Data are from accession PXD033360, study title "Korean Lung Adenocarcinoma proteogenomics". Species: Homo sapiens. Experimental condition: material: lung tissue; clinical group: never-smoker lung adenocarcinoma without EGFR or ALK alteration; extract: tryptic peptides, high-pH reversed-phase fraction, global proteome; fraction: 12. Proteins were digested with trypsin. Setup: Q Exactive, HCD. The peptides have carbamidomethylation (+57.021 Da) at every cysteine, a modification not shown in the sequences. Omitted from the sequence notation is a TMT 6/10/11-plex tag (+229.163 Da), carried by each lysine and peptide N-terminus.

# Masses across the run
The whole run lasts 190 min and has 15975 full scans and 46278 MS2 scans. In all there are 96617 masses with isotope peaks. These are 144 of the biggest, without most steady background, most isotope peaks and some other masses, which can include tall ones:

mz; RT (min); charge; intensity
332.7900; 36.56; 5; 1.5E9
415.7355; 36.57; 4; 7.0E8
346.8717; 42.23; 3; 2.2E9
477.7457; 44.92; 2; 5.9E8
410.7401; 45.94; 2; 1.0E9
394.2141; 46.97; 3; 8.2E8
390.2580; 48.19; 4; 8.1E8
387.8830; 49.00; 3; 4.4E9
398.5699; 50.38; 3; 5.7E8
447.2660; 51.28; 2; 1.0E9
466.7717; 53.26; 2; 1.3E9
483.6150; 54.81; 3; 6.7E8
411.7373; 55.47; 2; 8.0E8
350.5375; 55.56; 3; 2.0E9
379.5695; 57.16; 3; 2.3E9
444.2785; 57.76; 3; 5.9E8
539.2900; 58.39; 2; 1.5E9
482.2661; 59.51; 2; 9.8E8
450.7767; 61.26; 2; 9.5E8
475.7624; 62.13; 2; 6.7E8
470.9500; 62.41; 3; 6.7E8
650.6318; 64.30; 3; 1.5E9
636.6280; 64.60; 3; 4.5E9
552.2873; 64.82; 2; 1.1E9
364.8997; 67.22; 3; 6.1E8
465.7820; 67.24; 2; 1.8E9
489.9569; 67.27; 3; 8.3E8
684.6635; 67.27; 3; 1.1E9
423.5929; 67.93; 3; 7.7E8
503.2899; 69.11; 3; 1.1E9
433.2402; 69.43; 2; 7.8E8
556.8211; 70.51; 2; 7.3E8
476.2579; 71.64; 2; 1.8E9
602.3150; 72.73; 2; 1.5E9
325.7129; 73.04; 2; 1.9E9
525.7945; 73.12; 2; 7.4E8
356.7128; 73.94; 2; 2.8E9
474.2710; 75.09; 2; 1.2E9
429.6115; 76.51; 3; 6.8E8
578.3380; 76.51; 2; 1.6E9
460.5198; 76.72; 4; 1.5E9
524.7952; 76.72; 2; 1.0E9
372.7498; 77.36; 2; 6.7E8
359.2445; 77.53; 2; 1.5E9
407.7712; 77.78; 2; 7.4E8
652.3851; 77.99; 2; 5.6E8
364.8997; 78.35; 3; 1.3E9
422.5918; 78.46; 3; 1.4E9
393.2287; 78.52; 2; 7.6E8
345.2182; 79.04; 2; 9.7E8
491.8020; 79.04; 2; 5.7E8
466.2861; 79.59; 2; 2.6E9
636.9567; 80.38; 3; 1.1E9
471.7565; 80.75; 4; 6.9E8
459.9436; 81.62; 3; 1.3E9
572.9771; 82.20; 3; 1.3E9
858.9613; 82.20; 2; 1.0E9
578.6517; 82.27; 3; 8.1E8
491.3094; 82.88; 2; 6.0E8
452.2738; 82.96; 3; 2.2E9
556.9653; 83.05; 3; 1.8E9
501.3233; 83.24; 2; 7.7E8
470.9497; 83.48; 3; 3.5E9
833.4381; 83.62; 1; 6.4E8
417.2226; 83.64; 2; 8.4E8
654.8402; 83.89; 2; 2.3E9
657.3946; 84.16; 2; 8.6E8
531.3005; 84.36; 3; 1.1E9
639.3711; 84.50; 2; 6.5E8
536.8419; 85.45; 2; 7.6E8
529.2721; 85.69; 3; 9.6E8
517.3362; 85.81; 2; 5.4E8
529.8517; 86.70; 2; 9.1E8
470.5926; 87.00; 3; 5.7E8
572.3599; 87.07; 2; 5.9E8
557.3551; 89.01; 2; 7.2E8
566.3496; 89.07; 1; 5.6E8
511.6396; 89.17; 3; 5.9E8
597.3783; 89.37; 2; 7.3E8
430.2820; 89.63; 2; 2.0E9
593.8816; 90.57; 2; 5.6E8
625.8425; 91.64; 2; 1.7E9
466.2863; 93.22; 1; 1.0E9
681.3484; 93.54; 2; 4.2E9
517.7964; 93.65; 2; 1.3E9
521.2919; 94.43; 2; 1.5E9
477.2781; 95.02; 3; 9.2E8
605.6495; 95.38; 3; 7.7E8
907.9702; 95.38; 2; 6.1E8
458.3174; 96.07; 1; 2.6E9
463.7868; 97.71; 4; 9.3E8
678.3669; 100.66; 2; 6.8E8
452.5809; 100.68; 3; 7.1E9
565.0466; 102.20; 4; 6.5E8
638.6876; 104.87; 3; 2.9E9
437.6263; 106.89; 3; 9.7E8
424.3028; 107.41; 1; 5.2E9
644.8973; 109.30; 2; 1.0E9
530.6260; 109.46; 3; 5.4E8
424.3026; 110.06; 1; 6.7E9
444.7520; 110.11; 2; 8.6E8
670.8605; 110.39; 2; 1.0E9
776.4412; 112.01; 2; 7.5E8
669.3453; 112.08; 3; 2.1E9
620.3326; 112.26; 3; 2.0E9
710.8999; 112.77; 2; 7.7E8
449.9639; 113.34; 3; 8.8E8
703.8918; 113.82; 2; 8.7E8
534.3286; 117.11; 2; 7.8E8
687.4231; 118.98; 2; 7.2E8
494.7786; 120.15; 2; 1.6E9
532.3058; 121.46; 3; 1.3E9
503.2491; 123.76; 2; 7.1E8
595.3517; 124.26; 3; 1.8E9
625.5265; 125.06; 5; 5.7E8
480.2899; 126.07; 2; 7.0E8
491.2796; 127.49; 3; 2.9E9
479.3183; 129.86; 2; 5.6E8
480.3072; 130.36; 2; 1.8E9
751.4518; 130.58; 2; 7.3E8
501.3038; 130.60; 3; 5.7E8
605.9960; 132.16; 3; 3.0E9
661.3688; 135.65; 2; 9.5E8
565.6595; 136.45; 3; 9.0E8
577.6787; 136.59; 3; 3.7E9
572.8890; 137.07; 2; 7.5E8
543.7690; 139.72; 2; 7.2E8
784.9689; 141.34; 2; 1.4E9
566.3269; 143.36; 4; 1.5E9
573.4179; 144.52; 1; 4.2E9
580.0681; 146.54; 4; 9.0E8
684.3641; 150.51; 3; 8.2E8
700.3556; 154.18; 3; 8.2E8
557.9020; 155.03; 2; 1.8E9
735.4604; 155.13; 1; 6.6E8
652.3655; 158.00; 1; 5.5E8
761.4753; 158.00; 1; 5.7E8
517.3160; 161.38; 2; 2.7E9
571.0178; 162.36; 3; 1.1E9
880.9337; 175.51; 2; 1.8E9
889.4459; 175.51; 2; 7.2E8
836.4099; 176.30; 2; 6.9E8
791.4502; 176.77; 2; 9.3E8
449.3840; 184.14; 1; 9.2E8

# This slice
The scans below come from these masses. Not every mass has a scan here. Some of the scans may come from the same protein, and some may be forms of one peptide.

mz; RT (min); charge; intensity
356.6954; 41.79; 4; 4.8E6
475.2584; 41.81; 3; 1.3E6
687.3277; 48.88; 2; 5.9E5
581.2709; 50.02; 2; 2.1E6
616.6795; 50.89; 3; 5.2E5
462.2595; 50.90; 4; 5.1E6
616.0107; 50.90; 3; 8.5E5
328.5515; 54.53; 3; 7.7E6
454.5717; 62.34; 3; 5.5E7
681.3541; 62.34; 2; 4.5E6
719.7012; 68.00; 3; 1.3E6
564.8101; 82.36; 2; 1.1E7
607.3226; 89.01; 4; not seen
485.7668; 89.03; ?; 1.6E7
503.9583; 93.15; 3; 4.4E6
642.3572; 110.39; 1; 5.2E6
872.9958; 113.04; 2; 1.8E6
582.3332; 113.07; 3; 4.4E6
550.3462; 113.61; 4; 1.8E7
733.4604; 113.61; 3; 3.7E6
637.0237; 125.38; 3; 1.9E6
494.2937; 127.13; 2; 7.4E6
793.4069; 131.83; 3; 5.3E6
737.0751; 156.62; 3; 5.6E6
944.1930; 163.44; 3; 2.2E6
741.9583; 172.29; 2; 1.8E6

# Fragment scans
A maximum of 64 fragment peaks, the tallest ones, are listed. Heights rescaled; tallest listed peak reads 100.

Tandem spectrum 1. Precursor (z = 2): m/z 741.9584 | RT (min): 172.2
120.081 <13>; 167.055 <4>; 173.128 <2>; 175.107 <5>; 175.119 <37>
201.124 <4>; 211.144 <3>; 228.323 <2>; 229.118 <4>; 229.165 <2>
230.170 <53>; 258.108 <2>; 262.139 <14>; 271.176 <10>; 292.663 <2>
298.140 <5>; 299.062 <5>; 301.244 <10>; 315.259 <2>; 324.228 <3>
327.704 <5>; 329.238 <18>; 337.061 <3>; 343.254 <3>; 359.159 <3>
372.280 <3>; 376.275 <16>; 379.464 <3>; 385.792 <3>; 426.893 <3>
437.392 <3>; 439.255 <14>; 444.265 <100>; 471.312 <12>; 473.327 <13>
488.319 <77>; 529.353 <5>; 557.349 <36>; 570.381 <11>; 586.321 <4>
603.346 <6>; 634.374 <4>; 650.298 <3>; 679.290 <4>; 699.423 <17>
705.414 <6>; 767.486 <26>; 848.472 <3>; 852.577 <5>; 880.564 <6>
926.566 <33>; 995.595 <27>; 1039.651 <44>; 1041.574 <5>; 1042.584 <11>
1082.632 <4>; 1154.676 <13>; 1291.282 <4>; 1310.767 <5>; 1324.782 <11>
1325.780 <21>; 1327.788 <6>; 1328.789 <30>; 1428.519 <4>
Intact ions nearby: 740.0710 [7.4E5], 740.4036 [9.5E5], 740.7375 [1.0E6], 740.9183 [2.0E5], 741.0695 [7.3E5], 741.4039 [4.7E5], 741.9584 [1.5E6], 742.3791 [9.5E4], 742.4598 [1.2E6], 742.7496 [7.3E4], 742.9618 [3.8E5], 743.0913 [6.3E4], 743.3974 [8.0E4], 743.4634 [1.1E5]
Possible identities: {"VDLPLIDSLIR": "99%"}
Protein: Protein SAAL1 (SAAL1, Q96ER3)
Annotation: {"y1": 175.119, "y4": 488.319, "y5": 603.346, "y8": 926.566, "y9": 1039.651, "y10": 1154.676, "b1": 329.238, "b2": 444.265, "b3": 557.349, "b5": 767.486, "b6": 880.564, "b7": 995.595, "b8": 1082.632, "y2-NH3": 271.176, "y5-NH3": 586.321, "a1": 301.244, "a3": 529.353, "a6": 852.577, "internal-SL-CO": 173.128, "internal-SL": 201.124, "internal-LP": 211.144, "internal-DL": 229.118, "internal-LPL": 324.228, "internal-DLPL": 439.255, "tag ion": 230.170}

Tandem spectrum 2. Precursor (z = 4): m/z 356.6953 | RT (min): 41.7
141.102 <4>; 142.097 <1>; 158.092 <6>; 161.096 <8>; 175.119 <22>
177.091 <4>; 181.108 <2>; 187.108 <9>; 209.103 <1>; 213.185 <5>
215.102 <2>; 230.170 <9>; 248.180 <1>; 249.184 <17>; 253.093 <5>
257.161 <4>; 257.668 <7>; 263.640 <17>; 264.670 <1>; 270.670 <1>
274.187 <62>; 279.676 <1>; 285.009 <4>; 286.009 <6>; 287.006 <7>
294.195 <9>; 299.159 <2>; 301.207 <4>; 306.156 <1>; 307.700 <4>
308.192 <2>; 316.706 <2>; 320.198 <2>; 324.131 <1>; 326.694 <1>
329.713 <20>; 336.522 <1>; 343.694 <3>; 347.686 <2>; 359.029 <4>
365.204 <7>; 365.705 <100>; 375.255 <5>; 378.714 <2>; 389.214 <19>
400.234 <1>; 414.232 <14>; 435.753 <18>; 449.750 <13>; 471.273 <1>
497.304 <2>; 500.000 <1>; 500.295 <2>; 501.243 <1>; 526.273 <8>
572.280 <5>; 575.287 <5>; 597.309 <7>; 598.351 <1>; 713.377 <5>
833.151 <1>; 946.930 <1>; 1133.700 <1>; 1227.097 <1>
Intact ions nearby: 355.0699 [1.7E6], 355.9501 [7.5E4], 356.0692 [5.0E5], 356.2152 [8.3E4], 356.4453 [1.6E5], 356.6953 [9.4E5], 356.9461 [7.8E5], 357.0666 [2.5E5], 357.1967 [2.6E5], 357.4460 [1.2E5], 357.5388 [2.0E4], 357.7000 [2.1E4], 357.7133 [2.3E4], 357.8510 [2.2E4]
Possible identities: {"AGRTDPAHDVR": "99%"}
Protein: Collagen alpha-1(VI) chain (COL6A1, P12109)
Annotation: {"y1": 175.119, "y2": 274.187, "y3": 389.214, "y4": 526.273, "y4 2+": 263.640, "y5": 597.309, "y5 2+": 299.159, "y6 2+": 347.686, "b1": 301.207, "b3 2+": 257.668, "b4 2+": 308.192, "b5 2+": 365.705, "b6 2+": 414.232, "b7 2+": 449.750, "y1-NH3": 158.092, "y2-NH3": 257.161, "b3-NH3": 497.304, "b4-NH3": 598.351, "b5-NH3": 713.377, "internal-AH-CO": 181.108, "internal-DV-CO": 187.108, "internal-AH": 209.103, "internal-DV": 215.102, "internal-HD": 253.093, "internal-PAH": 306.156, "internal-AHD": 324.131, "tag ion": 230.170}

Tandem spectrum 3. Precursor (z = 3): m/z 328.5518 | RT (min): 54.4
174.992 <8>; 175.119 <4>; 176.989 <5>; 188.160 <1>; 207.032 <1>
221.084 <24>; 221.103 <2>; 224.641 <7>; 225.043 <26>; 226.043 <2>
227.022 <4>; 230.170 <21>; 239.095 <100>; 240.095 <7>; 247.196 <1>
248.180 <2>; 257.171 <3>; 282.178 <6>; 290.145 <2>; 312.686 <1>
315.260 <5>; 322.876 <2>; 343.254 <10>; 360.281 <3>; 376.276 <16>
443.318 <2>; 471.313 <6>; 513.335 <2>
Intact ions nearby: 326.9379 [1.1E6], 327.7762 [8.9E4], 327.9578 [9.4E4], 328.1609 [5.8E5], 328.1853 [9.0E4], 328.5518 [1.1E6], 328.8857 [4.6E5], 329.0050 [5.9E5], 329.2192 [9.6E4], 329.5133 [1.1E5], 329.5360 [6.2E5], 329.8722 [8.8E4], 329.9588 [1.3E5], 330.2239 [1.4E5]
Possible identities: not identified

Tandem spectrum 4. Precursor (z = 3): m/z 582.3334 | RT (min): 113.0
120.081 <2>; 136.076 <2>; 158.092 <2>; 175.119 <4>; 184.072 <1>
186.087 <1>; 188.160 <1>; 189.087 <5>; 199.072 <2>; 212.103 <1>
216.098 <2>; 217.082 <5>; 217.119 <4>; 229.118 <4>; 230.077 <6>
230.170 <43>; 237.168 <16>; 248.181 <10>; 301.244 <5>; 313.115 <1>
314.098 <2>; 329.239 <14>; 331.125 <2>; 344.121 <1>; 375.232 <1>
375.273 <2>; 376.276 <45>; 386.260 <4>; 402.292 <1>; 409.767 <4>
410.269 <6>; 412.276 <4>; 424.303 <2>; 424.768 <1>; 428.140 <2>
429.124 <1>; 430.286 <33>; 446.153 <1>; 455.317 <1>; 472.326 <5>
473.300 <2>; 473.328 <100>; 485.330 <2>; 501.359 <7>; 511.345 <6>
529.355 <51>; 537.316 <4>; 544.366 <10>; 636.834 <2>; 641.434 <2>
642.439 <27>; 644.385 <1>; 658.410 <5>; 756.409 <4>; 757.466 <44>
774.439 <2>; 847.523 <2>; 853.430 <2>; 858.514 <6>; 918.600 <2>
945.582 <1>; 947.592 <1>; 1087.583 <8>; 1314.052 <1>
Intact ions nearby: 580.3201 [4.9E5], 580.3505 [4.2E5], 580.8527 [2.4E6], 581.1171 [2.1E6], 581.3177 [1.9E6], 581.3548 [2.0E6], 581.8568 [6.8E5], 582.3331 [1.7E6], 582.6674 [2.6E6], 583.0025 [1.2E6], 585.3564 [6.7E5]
Possible identities: {"VTVLDTNDNAPK": "99%"}
Protein: Protocadherin-1 (PCDH1, Q08174)
Annotation: {"y1": 376.276, "y2": 473.328, "y2 2+": 237.168, "y3": 544.366, "y4": 658.410, "b1": 329.239, "b2": 430.286, "b3": 529.355, "b4": 642.439, "b5": 757.466, "b6": 858.514, "b8": 1087.583, "y2-H2O": 455.317, "y5-NH3": 756.409, "b2-H2O": 412.276, "b3-H2O": 511.345, "a1": 301.244, "a2": 402.292, "a3": 501.359, "internal-NA-CO": 158.092, "internal-NA": 186.087, "internal-DT-CO": 189.087, "internal-DT-H2O": 199.072, "internal-TN": 216.098, "internal-DT": 217.082, "internal-LD": 229.118, "internal-ND": 230.077, "internal-DTN-H2O": 313.115, "internal-DTN": 331.125, "internal-NDN": 344.121, "internal-DTND": 446.153, "tag ion": 230.170}

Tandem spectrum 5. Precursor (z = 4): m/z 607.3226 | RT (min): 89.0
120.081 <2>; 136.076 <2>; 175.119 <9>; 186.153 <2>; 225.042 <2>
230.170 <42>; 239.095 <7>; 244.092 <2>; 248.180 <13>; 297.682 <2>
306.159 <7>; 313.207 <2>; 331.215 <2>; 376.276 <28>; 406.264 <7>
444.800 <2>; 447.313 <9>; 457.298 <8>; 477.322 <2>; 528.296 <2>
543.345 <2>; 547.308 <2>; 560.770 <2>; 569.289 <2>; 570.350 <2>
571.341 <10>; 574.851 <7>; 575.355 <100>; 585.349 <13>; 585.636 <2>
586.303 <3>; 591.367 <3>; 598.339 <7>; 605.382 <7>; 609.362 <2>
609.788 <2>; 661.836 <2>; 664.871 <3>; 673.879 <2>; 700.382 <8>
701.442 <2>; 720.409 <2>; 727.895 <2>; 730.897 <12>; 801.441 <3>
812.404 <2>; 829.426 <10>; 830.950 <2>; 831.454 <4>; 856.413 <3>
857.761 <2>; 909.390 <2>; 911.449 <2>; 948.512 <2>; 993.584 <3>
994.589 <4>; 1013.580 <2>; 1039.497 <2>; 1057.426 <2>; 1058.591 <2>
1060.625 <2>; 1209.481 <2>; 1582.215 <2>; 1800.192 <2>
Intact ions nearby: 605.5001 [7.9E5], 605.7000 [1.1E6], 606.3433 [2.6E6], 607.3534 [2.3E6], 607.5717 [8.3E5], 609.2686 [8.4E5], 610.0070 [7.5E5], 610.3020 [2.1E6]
Possible identities: {"LNNEEHNELREVDGTAK": "99%"}
Protein: Receptor-interacting serine/threonine-protein kinase 1 (RIPK1, Q13546)
Annotation: {"y1": 376.276, "y2": 447.313, "y4": 605.382, "y5": 720.409, "y7": 948.512, "y9 2+": 609.362, "y10 2+": 673.879, "y11 2+": 730.897, "b2": 457.298, "b3": 571.341, "b4": 700.382, "b5": 829.426, "b9 2+": 661.836, "b13 2+": 911.449, "y10-H2O 2+": 664.871, "b5-NH3": 812.404, "a3": 543.345, "tag ion": 230.170}

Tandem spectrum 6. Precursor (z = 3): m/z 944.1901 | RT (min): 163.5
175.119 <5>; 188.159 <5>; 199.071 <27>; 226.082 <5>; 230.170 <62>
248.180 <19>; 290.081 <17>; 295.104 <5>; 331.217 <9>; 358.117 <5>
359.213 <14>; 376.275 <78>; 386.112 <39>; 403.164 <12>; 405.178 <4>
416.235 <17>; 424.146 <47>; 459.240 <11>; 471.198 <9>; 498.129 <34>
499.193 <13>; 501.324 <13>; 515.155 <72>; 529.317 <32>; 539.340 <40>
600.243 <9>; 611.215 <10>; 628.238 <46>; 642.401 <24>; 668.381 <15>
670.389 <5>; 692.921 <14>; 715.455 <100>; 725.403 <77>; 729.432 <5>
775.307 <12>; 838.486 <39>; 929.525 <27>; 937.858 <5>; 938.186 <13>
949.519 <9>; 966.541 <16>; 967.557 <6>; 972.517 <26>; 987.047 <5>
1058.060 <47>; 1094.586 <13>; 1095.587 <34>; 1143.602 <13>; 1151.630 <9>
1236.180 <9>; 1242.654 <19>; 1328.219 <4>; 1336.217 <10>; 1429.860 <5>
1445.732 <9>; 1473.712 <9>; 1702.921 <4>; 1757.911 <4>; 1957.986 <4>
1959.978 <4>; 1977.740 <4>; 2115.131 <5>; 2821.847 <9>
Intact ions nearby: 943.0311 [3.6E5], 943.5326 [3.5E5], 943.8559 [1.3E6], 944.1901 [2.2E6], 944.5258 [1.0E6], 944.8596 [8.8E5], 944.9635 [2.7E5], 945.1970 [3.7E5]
Possible identities: {"EGLISQDGSSLEALLRTDPLEK via the M+1 peak": "90%"}
Protein: Zinc finger protein ubi-d4 (DPF2, Q92785)
Annotation: {"y1": 376.275, "y4": 715.455, "y10 2+": 692.921, "y15 2+": 929.525, "y16 2+": 987.047, "y18 2+": 1094.586, "y21 2+": 1236.180, "b1": 359.213, "b2": 416.235, "b3": 529.317, "b4": 642.401, "b5": 729.432, "b7": 972.517, "b12": 1445.732, "b18 2+": 1058.060, "a1": 331.217, "a3": 501.324, "parent-H2O 3+": 937.858, "parent-NH3 3+": 938.186, "tag ion": 230.170}

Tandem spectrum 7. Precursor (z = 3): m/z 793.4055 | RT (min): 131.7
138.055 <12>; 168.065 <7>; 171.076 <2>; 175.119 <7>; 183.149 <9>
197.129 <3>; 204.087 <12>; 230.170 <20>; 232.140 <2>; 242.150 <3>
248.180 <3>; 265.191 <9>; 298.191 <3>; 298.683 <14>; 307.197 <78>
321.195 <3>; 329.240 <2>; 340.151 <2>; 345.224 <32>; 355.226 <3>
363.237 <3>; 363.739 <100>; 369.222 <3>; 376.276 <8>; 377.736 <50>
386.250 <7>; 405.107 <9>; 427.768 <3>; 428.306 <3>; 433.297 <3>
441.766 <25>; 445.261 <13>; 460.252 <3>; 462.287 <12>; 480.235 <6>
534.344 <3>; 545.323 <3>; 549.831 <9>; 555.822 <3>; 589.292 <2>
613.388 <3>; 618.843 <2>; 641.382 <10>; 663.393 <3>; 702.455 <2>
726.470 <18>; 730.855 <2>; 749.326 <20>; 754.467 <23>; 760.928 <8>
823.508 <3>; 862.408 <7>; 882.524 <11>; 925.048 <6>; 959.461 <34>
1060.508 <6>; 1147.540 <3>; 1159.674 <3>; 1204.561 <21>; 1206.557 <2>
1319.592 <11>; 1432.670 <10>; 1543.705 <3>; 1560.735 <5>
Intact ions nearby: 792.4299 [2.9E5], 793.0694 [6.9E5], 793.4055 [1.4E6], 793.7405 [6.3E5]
Possible identities: {"TNM[+15.9949]LLQLDGSTPICEDIGR": "90%"}
Protein: Mitochondrial-processing peptidase subunit beta (PMPCB, O75439)
Annotation: {"y1": 175.119, "y2": 232.140, "y3": 345.224, "y4": 460.252, "y5": 589.292, "y6": 749.326, "y7": 862.408, "y8": 959.461, "y8 2+": 480.235, "y9": 1060.508, "y10": 1147.540, "y11": 1204.561, "y12": 1319.592, "y13": 1432.670, "y14": 1560.735, "b2": 445.261, "y14-NH3": 1543.705, "b4-CH4SO": 641.382, "b5-CH4SO": 754.467, "b6-CH4SO": 882.524, "internal-CED": 405.107, "tag ion": 230.170}

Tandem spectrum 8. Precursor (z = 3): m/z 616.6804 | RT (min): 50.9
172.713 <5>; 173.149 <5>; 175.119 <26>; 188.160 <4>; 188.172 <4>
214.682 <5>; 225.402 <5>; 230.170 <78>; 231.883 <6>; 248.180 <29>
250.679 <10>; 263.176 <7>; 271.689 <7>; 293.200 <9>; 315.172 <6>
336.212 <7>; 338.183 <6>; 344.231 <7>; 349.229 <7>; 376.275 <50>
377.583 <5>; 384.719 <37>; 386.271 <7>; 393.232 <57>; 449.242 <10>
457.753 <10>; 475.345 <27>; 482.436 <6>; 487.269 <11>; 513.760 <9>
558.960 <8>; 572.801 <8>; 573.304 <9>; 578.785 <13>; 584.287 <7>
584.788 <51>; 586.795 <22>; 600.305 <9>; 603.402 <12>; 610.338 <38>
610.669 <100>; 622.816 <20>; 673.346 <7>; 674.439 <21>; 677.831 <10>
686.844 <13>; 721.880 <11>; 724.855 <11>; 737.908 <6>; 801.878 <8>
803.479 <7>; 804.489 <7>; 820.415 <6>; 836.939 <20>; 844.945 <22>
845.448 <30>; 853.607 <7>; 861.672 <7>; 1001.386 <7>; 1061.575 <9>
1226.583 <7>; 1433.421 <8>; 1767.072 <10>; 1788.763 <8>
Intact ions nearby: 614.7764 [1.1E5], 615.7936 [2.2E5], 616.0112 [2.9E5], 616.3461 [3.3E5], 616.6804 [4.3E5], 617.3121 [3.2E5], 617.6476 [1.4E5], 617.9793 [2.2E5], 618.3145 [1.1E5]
Possible identities: {"RRQDEEEAQVK via the M+2 peak": "99%"}
Protein: mRNA export factor GLE1 (GLE1, Q53GS7)
Annotation: {"y1": 376.275, "y2": 475.345, "y3": 603.402, "y4": 674.439, "y5": 803.479, "y7": 1061.575, "b1": 386.271, "b2 2+": 271.689, "b4 2+": 393.232, "b5 2+": 457.753, "b7 2+": 586.795, "y10-H2O 2+": 721.880, "b2-NH3 2+": 263.176, "b4-NH3 2+": 384.719, "b5-NH3 2+": 449.242, "b6-NH3 2+": 513.760, "b9-NH3 2+": 677.831, "parent-NH3 3+": 610.338, "tag ion": 230.170, "parent-NH3 3+ M+1": 610.669, "y5 M+1": 804.489}

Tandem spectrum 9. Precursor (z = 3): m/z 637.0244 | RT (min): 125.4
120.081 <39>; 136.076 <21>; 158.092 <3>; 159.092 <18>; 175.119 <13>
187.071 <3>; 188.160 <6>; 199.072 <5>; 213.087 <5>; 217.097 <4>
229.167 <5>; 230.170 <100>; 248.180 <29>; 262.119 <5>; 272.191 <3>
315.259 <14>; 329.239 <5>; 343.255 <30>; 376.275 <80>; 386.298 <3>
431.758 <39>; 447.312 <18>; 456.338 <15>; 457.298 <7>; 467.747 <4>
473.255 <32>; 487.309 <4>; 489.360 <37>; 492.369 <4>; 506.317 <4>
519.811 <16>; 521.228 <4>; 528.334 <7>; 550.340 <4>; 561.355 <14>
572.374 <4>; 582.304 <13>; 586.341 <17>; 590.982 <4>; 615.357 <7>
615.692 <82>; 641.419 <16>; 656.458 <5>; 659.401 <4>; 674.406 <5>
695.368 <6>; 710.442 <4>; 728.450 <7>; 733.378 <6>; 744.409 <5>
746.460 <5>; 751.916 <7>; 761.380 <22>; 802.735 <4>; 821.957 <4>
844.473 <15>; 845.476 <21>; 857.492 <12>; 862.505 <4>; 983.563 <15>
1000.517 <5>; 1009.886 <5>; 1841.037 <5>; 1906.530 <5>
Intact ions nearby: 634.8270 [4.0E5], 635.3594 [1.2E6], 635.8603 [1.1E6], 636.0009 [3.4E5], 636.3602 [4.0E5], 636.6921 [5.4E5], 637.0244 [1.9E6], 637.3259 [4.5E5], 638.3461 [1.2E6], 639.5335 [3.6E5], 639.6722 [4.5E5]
Possible identities: {"VQALSEM[+15.9949]ASEQLK via the M+1 peak": "99%"}
Protein: mRNA export factor GLE1 (GLE1, Q53GS7)
Annotation: {"y1": 376.275, "y2": 489.360, "y4": 746.460, "b1": 329.239, "b2": 457.298, "b3": 528.334, "b4": 641.419, "b5": 728.450, "b6": 857.492, "b5-H2O": 710.442, "parent-CH4SO 3+": 615.357, "tag ion": 230.170, "parent-CH4SO 3+ M+1": 615.692}

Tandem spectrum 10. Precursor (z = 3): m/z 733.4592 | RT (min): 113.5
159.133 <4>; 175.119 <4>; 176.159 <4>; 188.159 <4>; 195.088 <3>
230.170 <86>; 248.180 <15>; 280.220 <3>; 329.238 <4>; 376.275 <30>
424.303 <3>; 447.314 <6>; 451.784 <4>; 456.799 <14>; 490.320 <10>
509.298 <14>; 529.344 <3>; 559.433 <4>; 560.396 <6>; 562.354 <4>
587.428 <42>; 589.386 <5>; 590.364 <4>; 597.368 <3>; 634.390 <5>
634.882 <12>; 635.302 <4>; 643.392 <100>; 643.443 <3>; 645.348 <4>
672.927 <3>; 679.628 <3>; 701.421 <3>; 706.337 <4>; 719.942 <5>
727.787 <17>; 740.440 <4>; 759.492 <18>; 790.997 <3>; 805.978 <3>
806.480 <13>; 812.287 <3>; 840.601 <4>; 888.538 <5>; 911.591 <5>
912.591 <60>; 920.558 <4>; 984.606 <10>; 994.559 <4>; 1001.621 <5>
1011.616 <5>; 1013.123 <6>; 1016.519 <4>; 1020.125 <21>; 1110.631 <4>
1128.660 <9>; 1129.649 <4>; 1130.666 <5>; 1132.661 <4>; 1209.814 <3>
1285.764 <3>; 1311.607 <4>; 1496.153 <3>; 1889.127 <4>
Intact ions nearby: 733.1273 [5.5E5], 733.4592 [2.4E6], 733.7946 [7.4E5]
Possible identities: {"KPIDQRLEGIVNK via the M+1 peak": "99%"}
Protein: 26S proteasome non-ATPase regulatory subunit 1 (PSMD1, Q99460)
Annotation: {"y1": 376.275, "y2": 490.320, "y3": 589.386, "y5": 759.492, "y6": 888.538, "y7": 1001.621, "y9 2+": 643.392, "y12 2+": 805.978, "b1": 587.428, "b4": 912.591, "b4 2+": 456.799, "b8 2+": 719.942, "y9-H2O 2+": 634.390, "y9-NH3 2+": 634.882, "b6-NH3 2+": 590.364, "a1": 559.433, "tag ion": 230.170, "y12 2+ M+1": 806.480}

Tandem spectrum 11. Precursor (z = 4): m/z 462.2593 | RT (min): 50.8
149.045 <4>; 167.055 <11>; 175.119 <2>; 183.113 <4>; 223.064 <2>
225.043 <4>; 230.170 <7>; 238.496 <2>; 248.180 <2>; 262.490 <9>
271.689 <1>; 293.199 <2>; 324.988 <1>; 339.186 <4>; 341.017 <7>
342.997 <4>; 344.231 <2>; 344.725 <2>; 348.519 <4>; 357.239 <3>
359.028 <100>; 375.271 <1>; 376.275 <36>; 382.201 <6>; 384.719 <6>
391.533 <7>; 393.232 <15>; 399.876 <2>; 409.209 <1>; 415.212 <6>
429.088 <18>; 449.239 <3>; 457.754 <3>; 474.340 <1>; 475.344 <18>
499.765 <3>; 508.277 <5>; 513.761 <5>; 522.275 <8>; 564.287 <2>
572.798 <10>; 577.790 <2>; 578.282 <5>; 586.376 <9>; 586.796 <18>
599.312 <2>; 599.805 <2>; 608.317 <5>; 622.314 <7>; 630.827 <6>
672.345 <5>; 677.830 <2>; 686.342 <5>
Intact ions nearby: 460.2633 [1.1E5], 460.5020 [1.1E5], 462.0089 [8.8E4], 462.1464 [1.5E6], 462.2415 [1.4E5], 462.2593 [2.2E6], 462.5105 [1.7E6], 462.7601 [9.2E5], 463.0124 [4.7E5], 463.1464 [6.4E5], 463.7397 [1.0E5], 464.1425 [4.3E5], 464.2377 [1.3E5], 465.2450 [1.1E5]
Possible identities: {"RRQDEEEAQVK": "99%"}
Protein: mRNA export factor GLE1 (GLE1, Q53GS7)
Annotation: {"y1": 376.275, "y2": 475.344, "b2 2+": 271.689, "b4 2+": 393.232, "b4 3+": 262.490, "b5 2+": 457.754, "b6 2+": 522.275, "b6 3+": 348.519, "b7 2+": 586.796, "b7 3+": 391.533, "b8 2+": 622.314, "b8 3+": 415.212, "b9 2+": 686.342, "y3-NH3": 586.376, "b4-NH3 2+": 384.719, "b5-NH3 2+": 449.239, "b6-NH3 2+": 513.761, "b7-H2O 2+": 577.790, "b7-NH3 2+": 578.282, "b9-NH3 2+": 677.830, "tag ion": 230.170}

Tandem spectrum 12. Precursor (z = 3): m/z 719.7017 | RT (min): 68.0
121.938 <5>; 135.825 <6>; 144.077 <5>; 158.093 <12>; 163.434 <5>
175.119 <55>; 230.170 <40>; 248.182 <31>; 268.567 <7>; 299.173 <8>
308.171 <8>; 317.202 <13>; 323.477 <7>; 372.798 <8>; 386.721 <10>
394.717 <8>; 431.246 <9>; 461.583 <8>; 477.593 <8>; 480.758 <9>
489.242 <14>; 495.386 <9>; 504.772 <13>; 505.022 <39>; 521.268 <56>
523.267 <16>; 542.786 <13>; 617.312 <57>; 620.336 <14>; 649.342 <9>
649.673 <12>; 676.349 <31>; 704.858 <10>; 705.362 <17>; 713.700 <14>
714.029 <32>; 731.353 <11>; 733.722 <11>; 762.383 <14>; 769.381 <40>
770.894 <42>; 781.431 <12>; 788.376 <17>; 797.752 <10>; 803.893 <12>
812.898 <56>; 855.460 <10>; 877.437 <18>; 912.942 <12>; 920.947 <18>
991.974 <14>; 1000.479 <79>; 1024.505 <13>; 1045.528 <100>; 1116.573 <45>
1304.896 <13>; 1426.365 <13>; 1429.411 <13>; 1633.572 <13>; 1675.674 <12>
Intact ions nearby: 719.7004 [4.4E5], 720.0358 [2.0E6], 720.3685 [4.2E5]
Possible identities: {"SNGENGPRAPAAGESLSGTR": "99%"}
Protein: TBC1 domain family member 10A (TBC1D10A, Q9BXI6)
Annotation: {"y1": 175.119, "y6": 620.336, "y9": 877.437, "y11": 1045.528, "y11 2+": 523.267, "y12": 1116.573, "y16 2+": 770.894, "y19 2+": 920.947, "b1": 317.202, "b2": 431.246, "b4": 617.312, "b5": 731.353, "b6": 788.376, "b8 2+": 521.268, "b12 2+": 676.349, "b13 2+": 704.858, "b14 2+": 769.381, "b15 2+": 812.898, "y1-NH3": 158.093, "y15-NH3 2+": 705.362, "y16-NH3 2+": 762.383, "b8-NH3": 1024.505, "b15-H2O 2+": 803.893, "parent-H2O 3+": 713.700, "parent-NH3 3+": 714.029, "tag ion": 230.170}

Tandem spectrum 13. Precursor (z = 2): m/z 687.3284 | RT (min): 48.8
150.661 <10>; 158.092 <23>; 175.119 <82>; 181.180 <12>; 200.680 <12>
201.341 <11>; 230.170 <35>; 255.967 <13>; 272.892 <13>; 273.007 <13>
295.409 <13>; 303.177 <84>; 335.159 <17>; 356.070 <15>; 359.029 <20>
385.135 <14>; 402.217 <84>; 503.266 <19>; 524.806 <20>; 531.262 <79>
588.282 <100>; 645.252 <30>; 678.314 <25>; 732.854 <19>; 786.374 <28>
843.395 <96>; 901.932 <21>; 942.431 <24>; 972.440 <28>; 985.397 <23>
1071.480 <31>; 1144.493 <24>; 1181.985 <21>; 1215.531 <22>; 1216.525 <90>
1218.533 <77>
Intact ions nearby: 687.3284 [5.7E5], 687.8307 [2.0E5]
Possible identities: {"GDEGPP[+15.9949]GSEGAR": "70%", "anything else": "30%"}
Protein: Collagen alpha-1(VI) chain (COL6A1, P12109), if the peptide is right
Annotation: {"y1": 175.119, "y3": 303.177, "y8": 786.374, "y9": 843.395, "y10": 972.440, "b2": 402.217, "b3": 531.262, "b4": 588.282, "b8": 942.431, "b9": 1071.480, "y1-NH3": 158.092, "a3": 503.266, "tag ion": 230.170}

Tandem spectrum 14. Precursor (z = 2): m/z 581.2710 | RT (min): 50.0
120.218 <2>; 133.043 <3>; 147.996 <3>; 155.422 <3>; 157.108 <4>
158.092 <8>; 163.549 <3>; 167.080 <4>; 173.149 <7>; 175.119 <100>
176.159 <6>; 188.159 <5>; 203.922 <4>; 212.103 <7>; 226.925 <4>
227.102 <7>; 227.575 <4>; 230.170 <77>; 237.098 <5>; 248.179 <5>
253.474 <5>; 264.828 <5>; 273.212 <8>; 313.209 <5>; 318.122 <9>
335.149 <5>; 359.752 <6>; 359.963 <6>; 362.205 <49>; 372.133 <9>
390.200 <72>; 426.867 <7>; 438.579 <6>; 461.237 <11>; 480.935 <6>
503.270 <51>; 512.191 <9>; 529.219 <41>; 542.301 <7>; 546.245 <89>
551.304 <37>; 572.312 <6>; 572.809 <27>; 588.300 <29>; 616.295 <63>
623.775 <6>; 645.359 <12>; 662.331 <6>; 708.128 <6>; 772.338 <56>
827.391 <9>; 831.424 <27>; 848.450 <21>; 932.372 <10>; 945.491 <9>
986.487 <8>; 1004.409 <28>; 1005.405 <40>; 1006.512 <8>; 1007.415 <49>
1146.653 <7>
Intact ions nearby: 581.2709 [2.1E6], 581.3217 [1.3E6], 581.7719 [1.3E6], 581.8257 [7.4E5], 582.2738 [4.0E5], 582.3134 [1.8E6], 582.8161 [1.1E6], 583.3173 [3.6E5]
Possible identities: {"CPEPNCR": "70%", "anything else": "30%"}
Protein: E3 ubiquitin-protein ligase RNF31 (RNF31, Q96EP0), if the peptide is right
Annotation: {"y1": 175.119, "y2": 335.149, "y4": 546.245, "y6": 772.338, "b1": 390.200, "b3": 616.295, "b5": 827.391, "y1-H2O": 157.108, "y1-NH3": 158.092, "y2-NH3": 318.122, "y4-NH3": 529.219, "a1": 362.205, "a3": 588.300, "internal-PN": 212.103, "internal-PE": 227.102, "internal-PNC": 372.133, "imm C(cam)": 133.043, "tag ion": 230.170}

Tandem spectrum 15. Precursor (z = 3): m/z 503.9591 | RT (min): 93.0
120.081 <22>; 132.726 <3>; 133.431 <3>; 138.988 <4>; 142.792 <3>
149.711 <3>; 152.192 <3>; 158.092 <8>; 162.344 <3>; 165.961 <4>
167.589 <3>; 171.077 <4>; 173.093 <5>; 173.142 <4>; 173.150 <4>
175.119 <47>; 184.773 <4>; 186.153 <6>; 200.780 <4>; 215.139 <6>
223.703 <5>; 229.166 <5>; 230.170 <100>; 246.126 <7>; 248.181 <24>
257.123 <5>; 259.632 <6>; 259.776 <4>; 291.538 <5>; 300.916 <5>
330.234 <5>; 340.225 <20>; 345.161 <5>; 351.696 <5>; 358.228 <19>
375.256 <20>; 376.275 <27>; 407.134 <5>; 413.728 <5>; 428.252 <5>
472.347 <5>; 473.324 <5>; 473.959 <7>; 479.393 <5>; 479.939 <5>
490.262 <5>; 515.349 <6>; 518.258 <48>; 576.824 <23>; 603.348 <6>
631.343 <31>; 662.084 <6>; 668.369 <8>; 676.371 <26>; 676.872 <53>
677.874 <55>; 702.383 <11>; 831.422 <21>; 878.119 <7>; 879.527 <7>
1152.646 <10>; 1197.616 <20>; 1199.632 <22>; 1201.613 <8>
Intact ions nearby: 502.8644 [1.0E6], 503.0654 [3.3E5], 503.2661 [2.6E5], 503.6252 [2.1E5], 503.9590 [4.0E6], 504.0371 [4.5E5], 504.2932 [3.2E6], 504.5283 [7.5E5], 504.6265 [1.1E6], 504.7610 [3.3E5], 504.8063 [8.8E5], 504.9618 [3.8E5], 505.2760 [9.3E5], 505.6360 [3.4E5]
Possible identities: {"QCLAEFKR": "99%"}
Protein: Probable rRNA-processing protein EBP2 (EBNA1BP2, Q99848)
Annotation: {"y1": 175.119, "y3 2+": 340.225, "y5": 879.527, "y7": 1152.646, "y7 2+": 576.824, "b1": 358.228, "b2": 518.258, "b3": 631.343, "b4": 702.383, "b5": 831.422, "b7 2+": 668.369, "y1-NH3": 158.092, "y2-NH3": 515.349, "a1": 330.234, "a2": 490.262, "a3": 603.348, "internal-CLA": 345.161, "imm F": 120.081, "tag ion": 230.170}

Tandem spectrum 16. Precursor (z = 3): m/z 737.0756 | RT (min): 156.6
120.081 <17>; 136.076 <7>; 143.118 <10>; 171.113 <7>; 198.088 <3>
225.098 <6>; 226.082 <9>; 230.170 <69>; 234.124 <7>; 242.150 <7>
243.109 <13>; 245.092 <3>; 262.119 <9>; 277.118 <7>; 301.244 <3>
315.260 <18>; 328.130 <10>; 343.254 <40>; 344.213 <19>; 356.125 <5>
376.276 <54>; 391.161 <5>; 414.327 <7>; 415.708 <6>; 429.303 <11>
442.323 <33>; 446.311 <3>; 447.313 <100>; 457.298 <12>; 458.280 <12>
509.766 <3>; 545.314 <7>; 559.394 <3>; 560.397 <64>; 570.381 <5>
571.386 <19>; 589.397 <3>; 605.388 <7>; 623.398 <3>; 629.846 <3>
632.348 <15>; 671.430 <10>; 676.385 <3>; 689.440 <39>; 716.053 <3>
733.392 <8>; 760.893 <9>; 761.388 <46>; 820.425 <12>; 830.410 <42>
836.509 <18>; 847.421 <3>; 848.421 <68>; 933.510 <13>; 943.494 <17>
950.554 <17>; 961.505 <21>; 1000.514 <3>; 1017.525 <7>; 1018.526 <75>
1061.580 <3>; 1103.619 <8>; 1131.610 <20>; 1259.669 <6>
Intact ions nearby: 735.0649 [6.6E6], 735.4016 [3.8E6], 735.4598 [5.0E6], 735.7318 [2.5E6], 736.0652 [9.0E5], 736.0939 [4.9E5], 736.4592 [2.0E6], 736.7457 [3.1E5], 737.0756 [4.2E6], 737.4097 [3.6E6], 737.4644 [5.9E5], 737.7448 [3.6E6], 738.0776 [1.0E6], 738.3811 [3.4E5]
Possible identities: {"LDSSESIGLQNFEIAK": "99%"}
Protein: Collagen alpha-1(VI) chain (COL6A1, P12109)
Annotation: {"y1": 376.276, "y2": 447.313, "y3": 560.397, "y4": 689.440, "y5": 836.509, "y6": 950.554, "b1": 343.254, "b2": 458.280, "b3": 545.314, "b4": 632.348, "b5": 761.388, "b6": 848.421, "b7": 961.505, "b8": 1018.526, "b9": 1131.610, "b10": 1259.669, "y2-H2O": 429.303, "y4-H2O": 671.430, "y7-NH3": 1061.580, "b6-H2O": 830.410, "b7-H2O": 943.494, "b8-H2O": 1000.514, "a1": 315.260, "a5": 733.392, "a6": 820.425, "a7": 933.510, "a9": 1103.619, "internal-IG-CO": 143.118, "internal-IG": 171.113, "internal-NF-CO": 234.124, "internal-LQ": 242.150, "internal-QN": 243.109, "internal-NF": 262.119, "internal-FE": 277.118, "internal-NFE": 391.161, "imm F": 120.081, "tag ion": 230.170}

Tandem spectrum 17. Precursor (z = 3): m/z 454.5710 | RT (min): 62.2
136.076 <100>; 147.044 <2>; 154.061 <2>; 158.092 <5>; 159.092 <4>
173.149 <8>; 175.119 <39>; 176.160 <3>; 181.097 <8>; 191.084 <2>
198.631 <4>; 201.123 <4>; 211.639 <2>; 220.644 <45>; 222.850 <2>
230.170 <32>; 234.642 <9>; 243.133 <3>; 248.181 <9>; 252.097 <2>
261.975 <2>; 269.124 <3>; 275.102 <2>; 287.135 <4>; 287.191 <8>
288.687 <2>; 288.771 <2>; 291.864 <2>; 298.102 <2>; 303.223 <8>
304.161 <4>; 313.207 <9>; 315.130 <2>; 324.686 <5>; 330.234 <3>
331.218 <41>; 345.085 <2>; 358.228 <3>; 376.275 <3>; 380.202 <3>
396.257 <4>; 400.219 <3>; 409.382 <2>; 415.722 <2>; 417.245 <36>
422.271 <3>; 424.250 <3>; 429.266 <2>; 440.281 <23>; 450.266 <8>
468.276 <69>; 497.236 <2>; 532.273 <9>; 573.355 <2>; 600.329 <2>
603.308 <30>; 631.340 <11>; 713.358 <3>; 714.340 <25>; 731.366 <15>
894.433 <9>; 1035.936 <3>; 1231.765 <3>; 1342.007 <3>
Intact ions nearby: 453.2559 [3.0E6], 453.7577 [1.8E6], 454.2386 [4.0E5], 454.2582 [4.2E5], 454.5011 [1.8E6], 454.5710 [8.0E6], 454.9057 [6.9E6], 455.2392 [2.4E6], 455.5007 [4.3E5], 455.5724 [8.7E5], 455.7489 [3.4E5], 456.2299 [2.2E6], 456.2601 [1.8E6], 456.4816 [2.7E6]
Possible identities: {"THYQADIER": "99%"}
Protein: Fatty acid CoA ligase Acsl3 (ACSL3, O95573)
Annotation: {"y1": 175.119, "y2": 304.161, "y3": 417.245, "y4": 532.273, "y5": 603.308, "y6": 731.366, "y7": 894.433, "b1": 331.218, "b2": 468.276, "b2 2+": 234.642, "b3": 631.340, "b4 2+": 380.202, "b5 2+": 415.722, "y1-NH3": 158.092, "y2-NH3": 287.135, "y3-NH3": 400.219, "y6-H2O": 713.358, "y6-NH3": 714.340, "b2-H2O": 450.266, "a1": 303.223, "a2": 440.281, "internal-IE": 243.133, "internal-QAD": 315.130, "imm Y": 136.076, "tag ion": 230.170}

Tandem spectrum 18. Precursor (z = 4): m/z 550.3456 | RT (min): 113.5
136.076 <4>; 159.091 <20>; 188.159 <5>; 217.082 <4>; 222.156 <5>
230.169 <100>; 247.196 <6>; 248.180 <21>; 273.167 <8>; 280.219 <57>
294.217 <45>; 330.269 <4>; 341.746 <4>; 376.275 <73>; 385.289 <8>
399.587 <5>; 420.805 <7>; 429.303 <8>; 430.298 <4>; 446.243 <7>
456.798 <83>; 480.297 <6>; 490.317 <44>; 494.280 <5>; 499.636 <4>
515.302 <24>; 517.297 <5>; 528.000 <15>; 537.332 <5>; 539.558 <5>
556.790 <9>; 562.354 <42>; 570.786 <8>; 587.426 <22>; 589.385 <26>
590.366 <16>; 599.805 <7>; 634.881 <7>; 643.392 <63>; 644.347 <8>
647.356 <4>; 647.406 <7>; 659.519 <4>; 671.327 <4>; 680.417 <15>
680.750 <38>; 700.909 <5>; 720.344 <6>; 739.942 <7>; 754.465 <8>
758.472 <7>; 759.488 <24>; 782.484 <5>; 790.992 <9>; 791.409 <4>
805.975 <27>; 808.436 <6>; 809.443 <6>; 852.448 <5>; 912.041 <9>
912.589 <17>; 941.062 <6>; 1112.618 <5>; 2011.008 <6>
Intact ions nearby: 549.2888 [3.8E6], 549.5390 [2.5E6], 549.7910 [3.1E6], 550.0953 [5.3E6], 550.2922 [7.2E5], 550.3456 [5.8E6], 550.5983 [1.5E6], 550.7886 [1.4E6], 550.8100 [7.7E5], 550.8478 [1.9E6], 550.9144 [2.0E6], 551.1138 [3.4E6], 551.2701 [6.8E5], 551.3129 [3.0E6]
Possible identities: {"KPIDQRLEGIVNK via the M+1 peak": "99%"}
Protein: 26S proteasome non-ATPase regulatory subunit 1 (PSMD1, Q99460)
Annotation: {"y1": 376.275, "y2": 490.317, "y3": 589.385, "y5": 759.488, "y9 2+": 643.392, "y10 2+": 700.909, "y12 2+": 805.975, "b1": 587.426, "b1 2+": 294.217, "b4": 912.589, "b4 2+": 456.798, "b6 3+": 399.587, "b8 3+": 480.297, "y9-NH3 2+": 634.881, "b6-NH3 2+": 590.366, "b9-NH3 2+": 739.942, "tag ion": 230.169}

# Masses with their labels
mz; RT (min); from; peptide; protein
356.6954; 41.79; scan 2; AGRTDPAHDVR; COL6A1
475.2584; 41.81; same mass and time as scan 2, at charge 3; AGRTDPAHDVR; COL6A1
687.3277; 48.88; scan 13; GDEGPP[+15.9949]GSEGAR (uncertain); COL6A1, if the peptide is right
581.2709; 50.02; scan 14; CPEPNCR (uncertain); RNF31, if the peptide is right
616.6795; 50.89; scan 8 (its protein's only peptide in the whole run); RRQDEEEAQVK via the M+2 peak; GLE1 (rests on one peptide)
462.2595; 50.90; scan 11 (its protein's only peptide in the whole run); RRQDEEEAQVK; GLE1 (rests on one peptide)
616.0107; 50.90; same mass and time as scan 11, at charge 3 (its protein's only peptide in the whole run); RRQDEEEAQVK; GLE1 (rests on one peptide)
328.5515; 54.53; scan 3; unassigned; -
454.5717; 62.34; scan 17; THYQADIER; ACSL3
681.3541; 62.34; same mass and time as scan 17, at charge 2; THYQADIER; ACSL3
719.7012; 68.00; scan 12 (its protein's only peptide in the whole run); SNGENGPRAPAAGESLSGTR; TBC1D10A (rests on one peptide)
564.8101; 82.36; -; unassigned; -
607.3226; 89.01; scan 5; LNNEEHNELREVDGTAK; RIPK1
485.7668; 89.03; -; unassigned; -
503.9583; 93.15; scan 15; QCLAEFKR; EBNA1BP2
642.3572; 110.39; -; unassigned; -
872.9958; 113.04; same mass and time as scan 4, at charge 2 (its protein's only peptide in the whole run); VTVLDTNDNAPK; PCDH1 (rests on one peptide)
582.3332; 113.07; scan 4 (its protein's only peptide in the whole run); VTVLDTNDNAPK; PCDH1 (rests on one peptide)
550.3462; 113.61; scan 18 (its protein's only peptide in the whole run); KPIDQRLEGIVNK via the M+1 peak; PSMD1 (rests on one peptide)
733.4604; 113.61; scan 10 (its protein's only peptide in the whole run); KPIDQRLEGIVNK via the M+1 peak; PSMD1 (rests on one peptide)
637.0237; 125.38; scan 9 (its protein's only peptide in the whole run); VQALSEM[+15.9949]ASEQLK via the M+1 peak; GLE1 (rests on one peptide)
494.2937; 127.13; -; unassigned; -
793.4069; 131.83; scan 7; TNM[+15.9949]LLQLDGSTPICEDIGR; PMPCB
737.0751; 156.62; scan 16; LDSSESIGLQNFEIAK; COL6A1
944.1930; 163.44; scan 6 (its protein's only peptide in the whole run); EGLISQDGSSLEALLRTDPLEK via the M+1 peak; DPF2 (rests on one peptide)
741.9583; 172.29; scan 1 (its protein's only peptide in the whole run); VDLPLIDSLIR; SAAL1 (rests on one peptide)

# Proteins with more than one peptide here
- Scans 2 and 16: 2 peptides of Collagen alpha-1(VI) chain (COL6A1, P12109). These scans cover residues 620-635 and 862-872 of its 1028 residues. Scan 13 may belong here too.
- Scans 8, 9 and 11: 2 peptides of mRNA export factor GLE1 (GLE1, Q53GS7). These scans cover residues 158-170 and 337-347 of its 698 residues.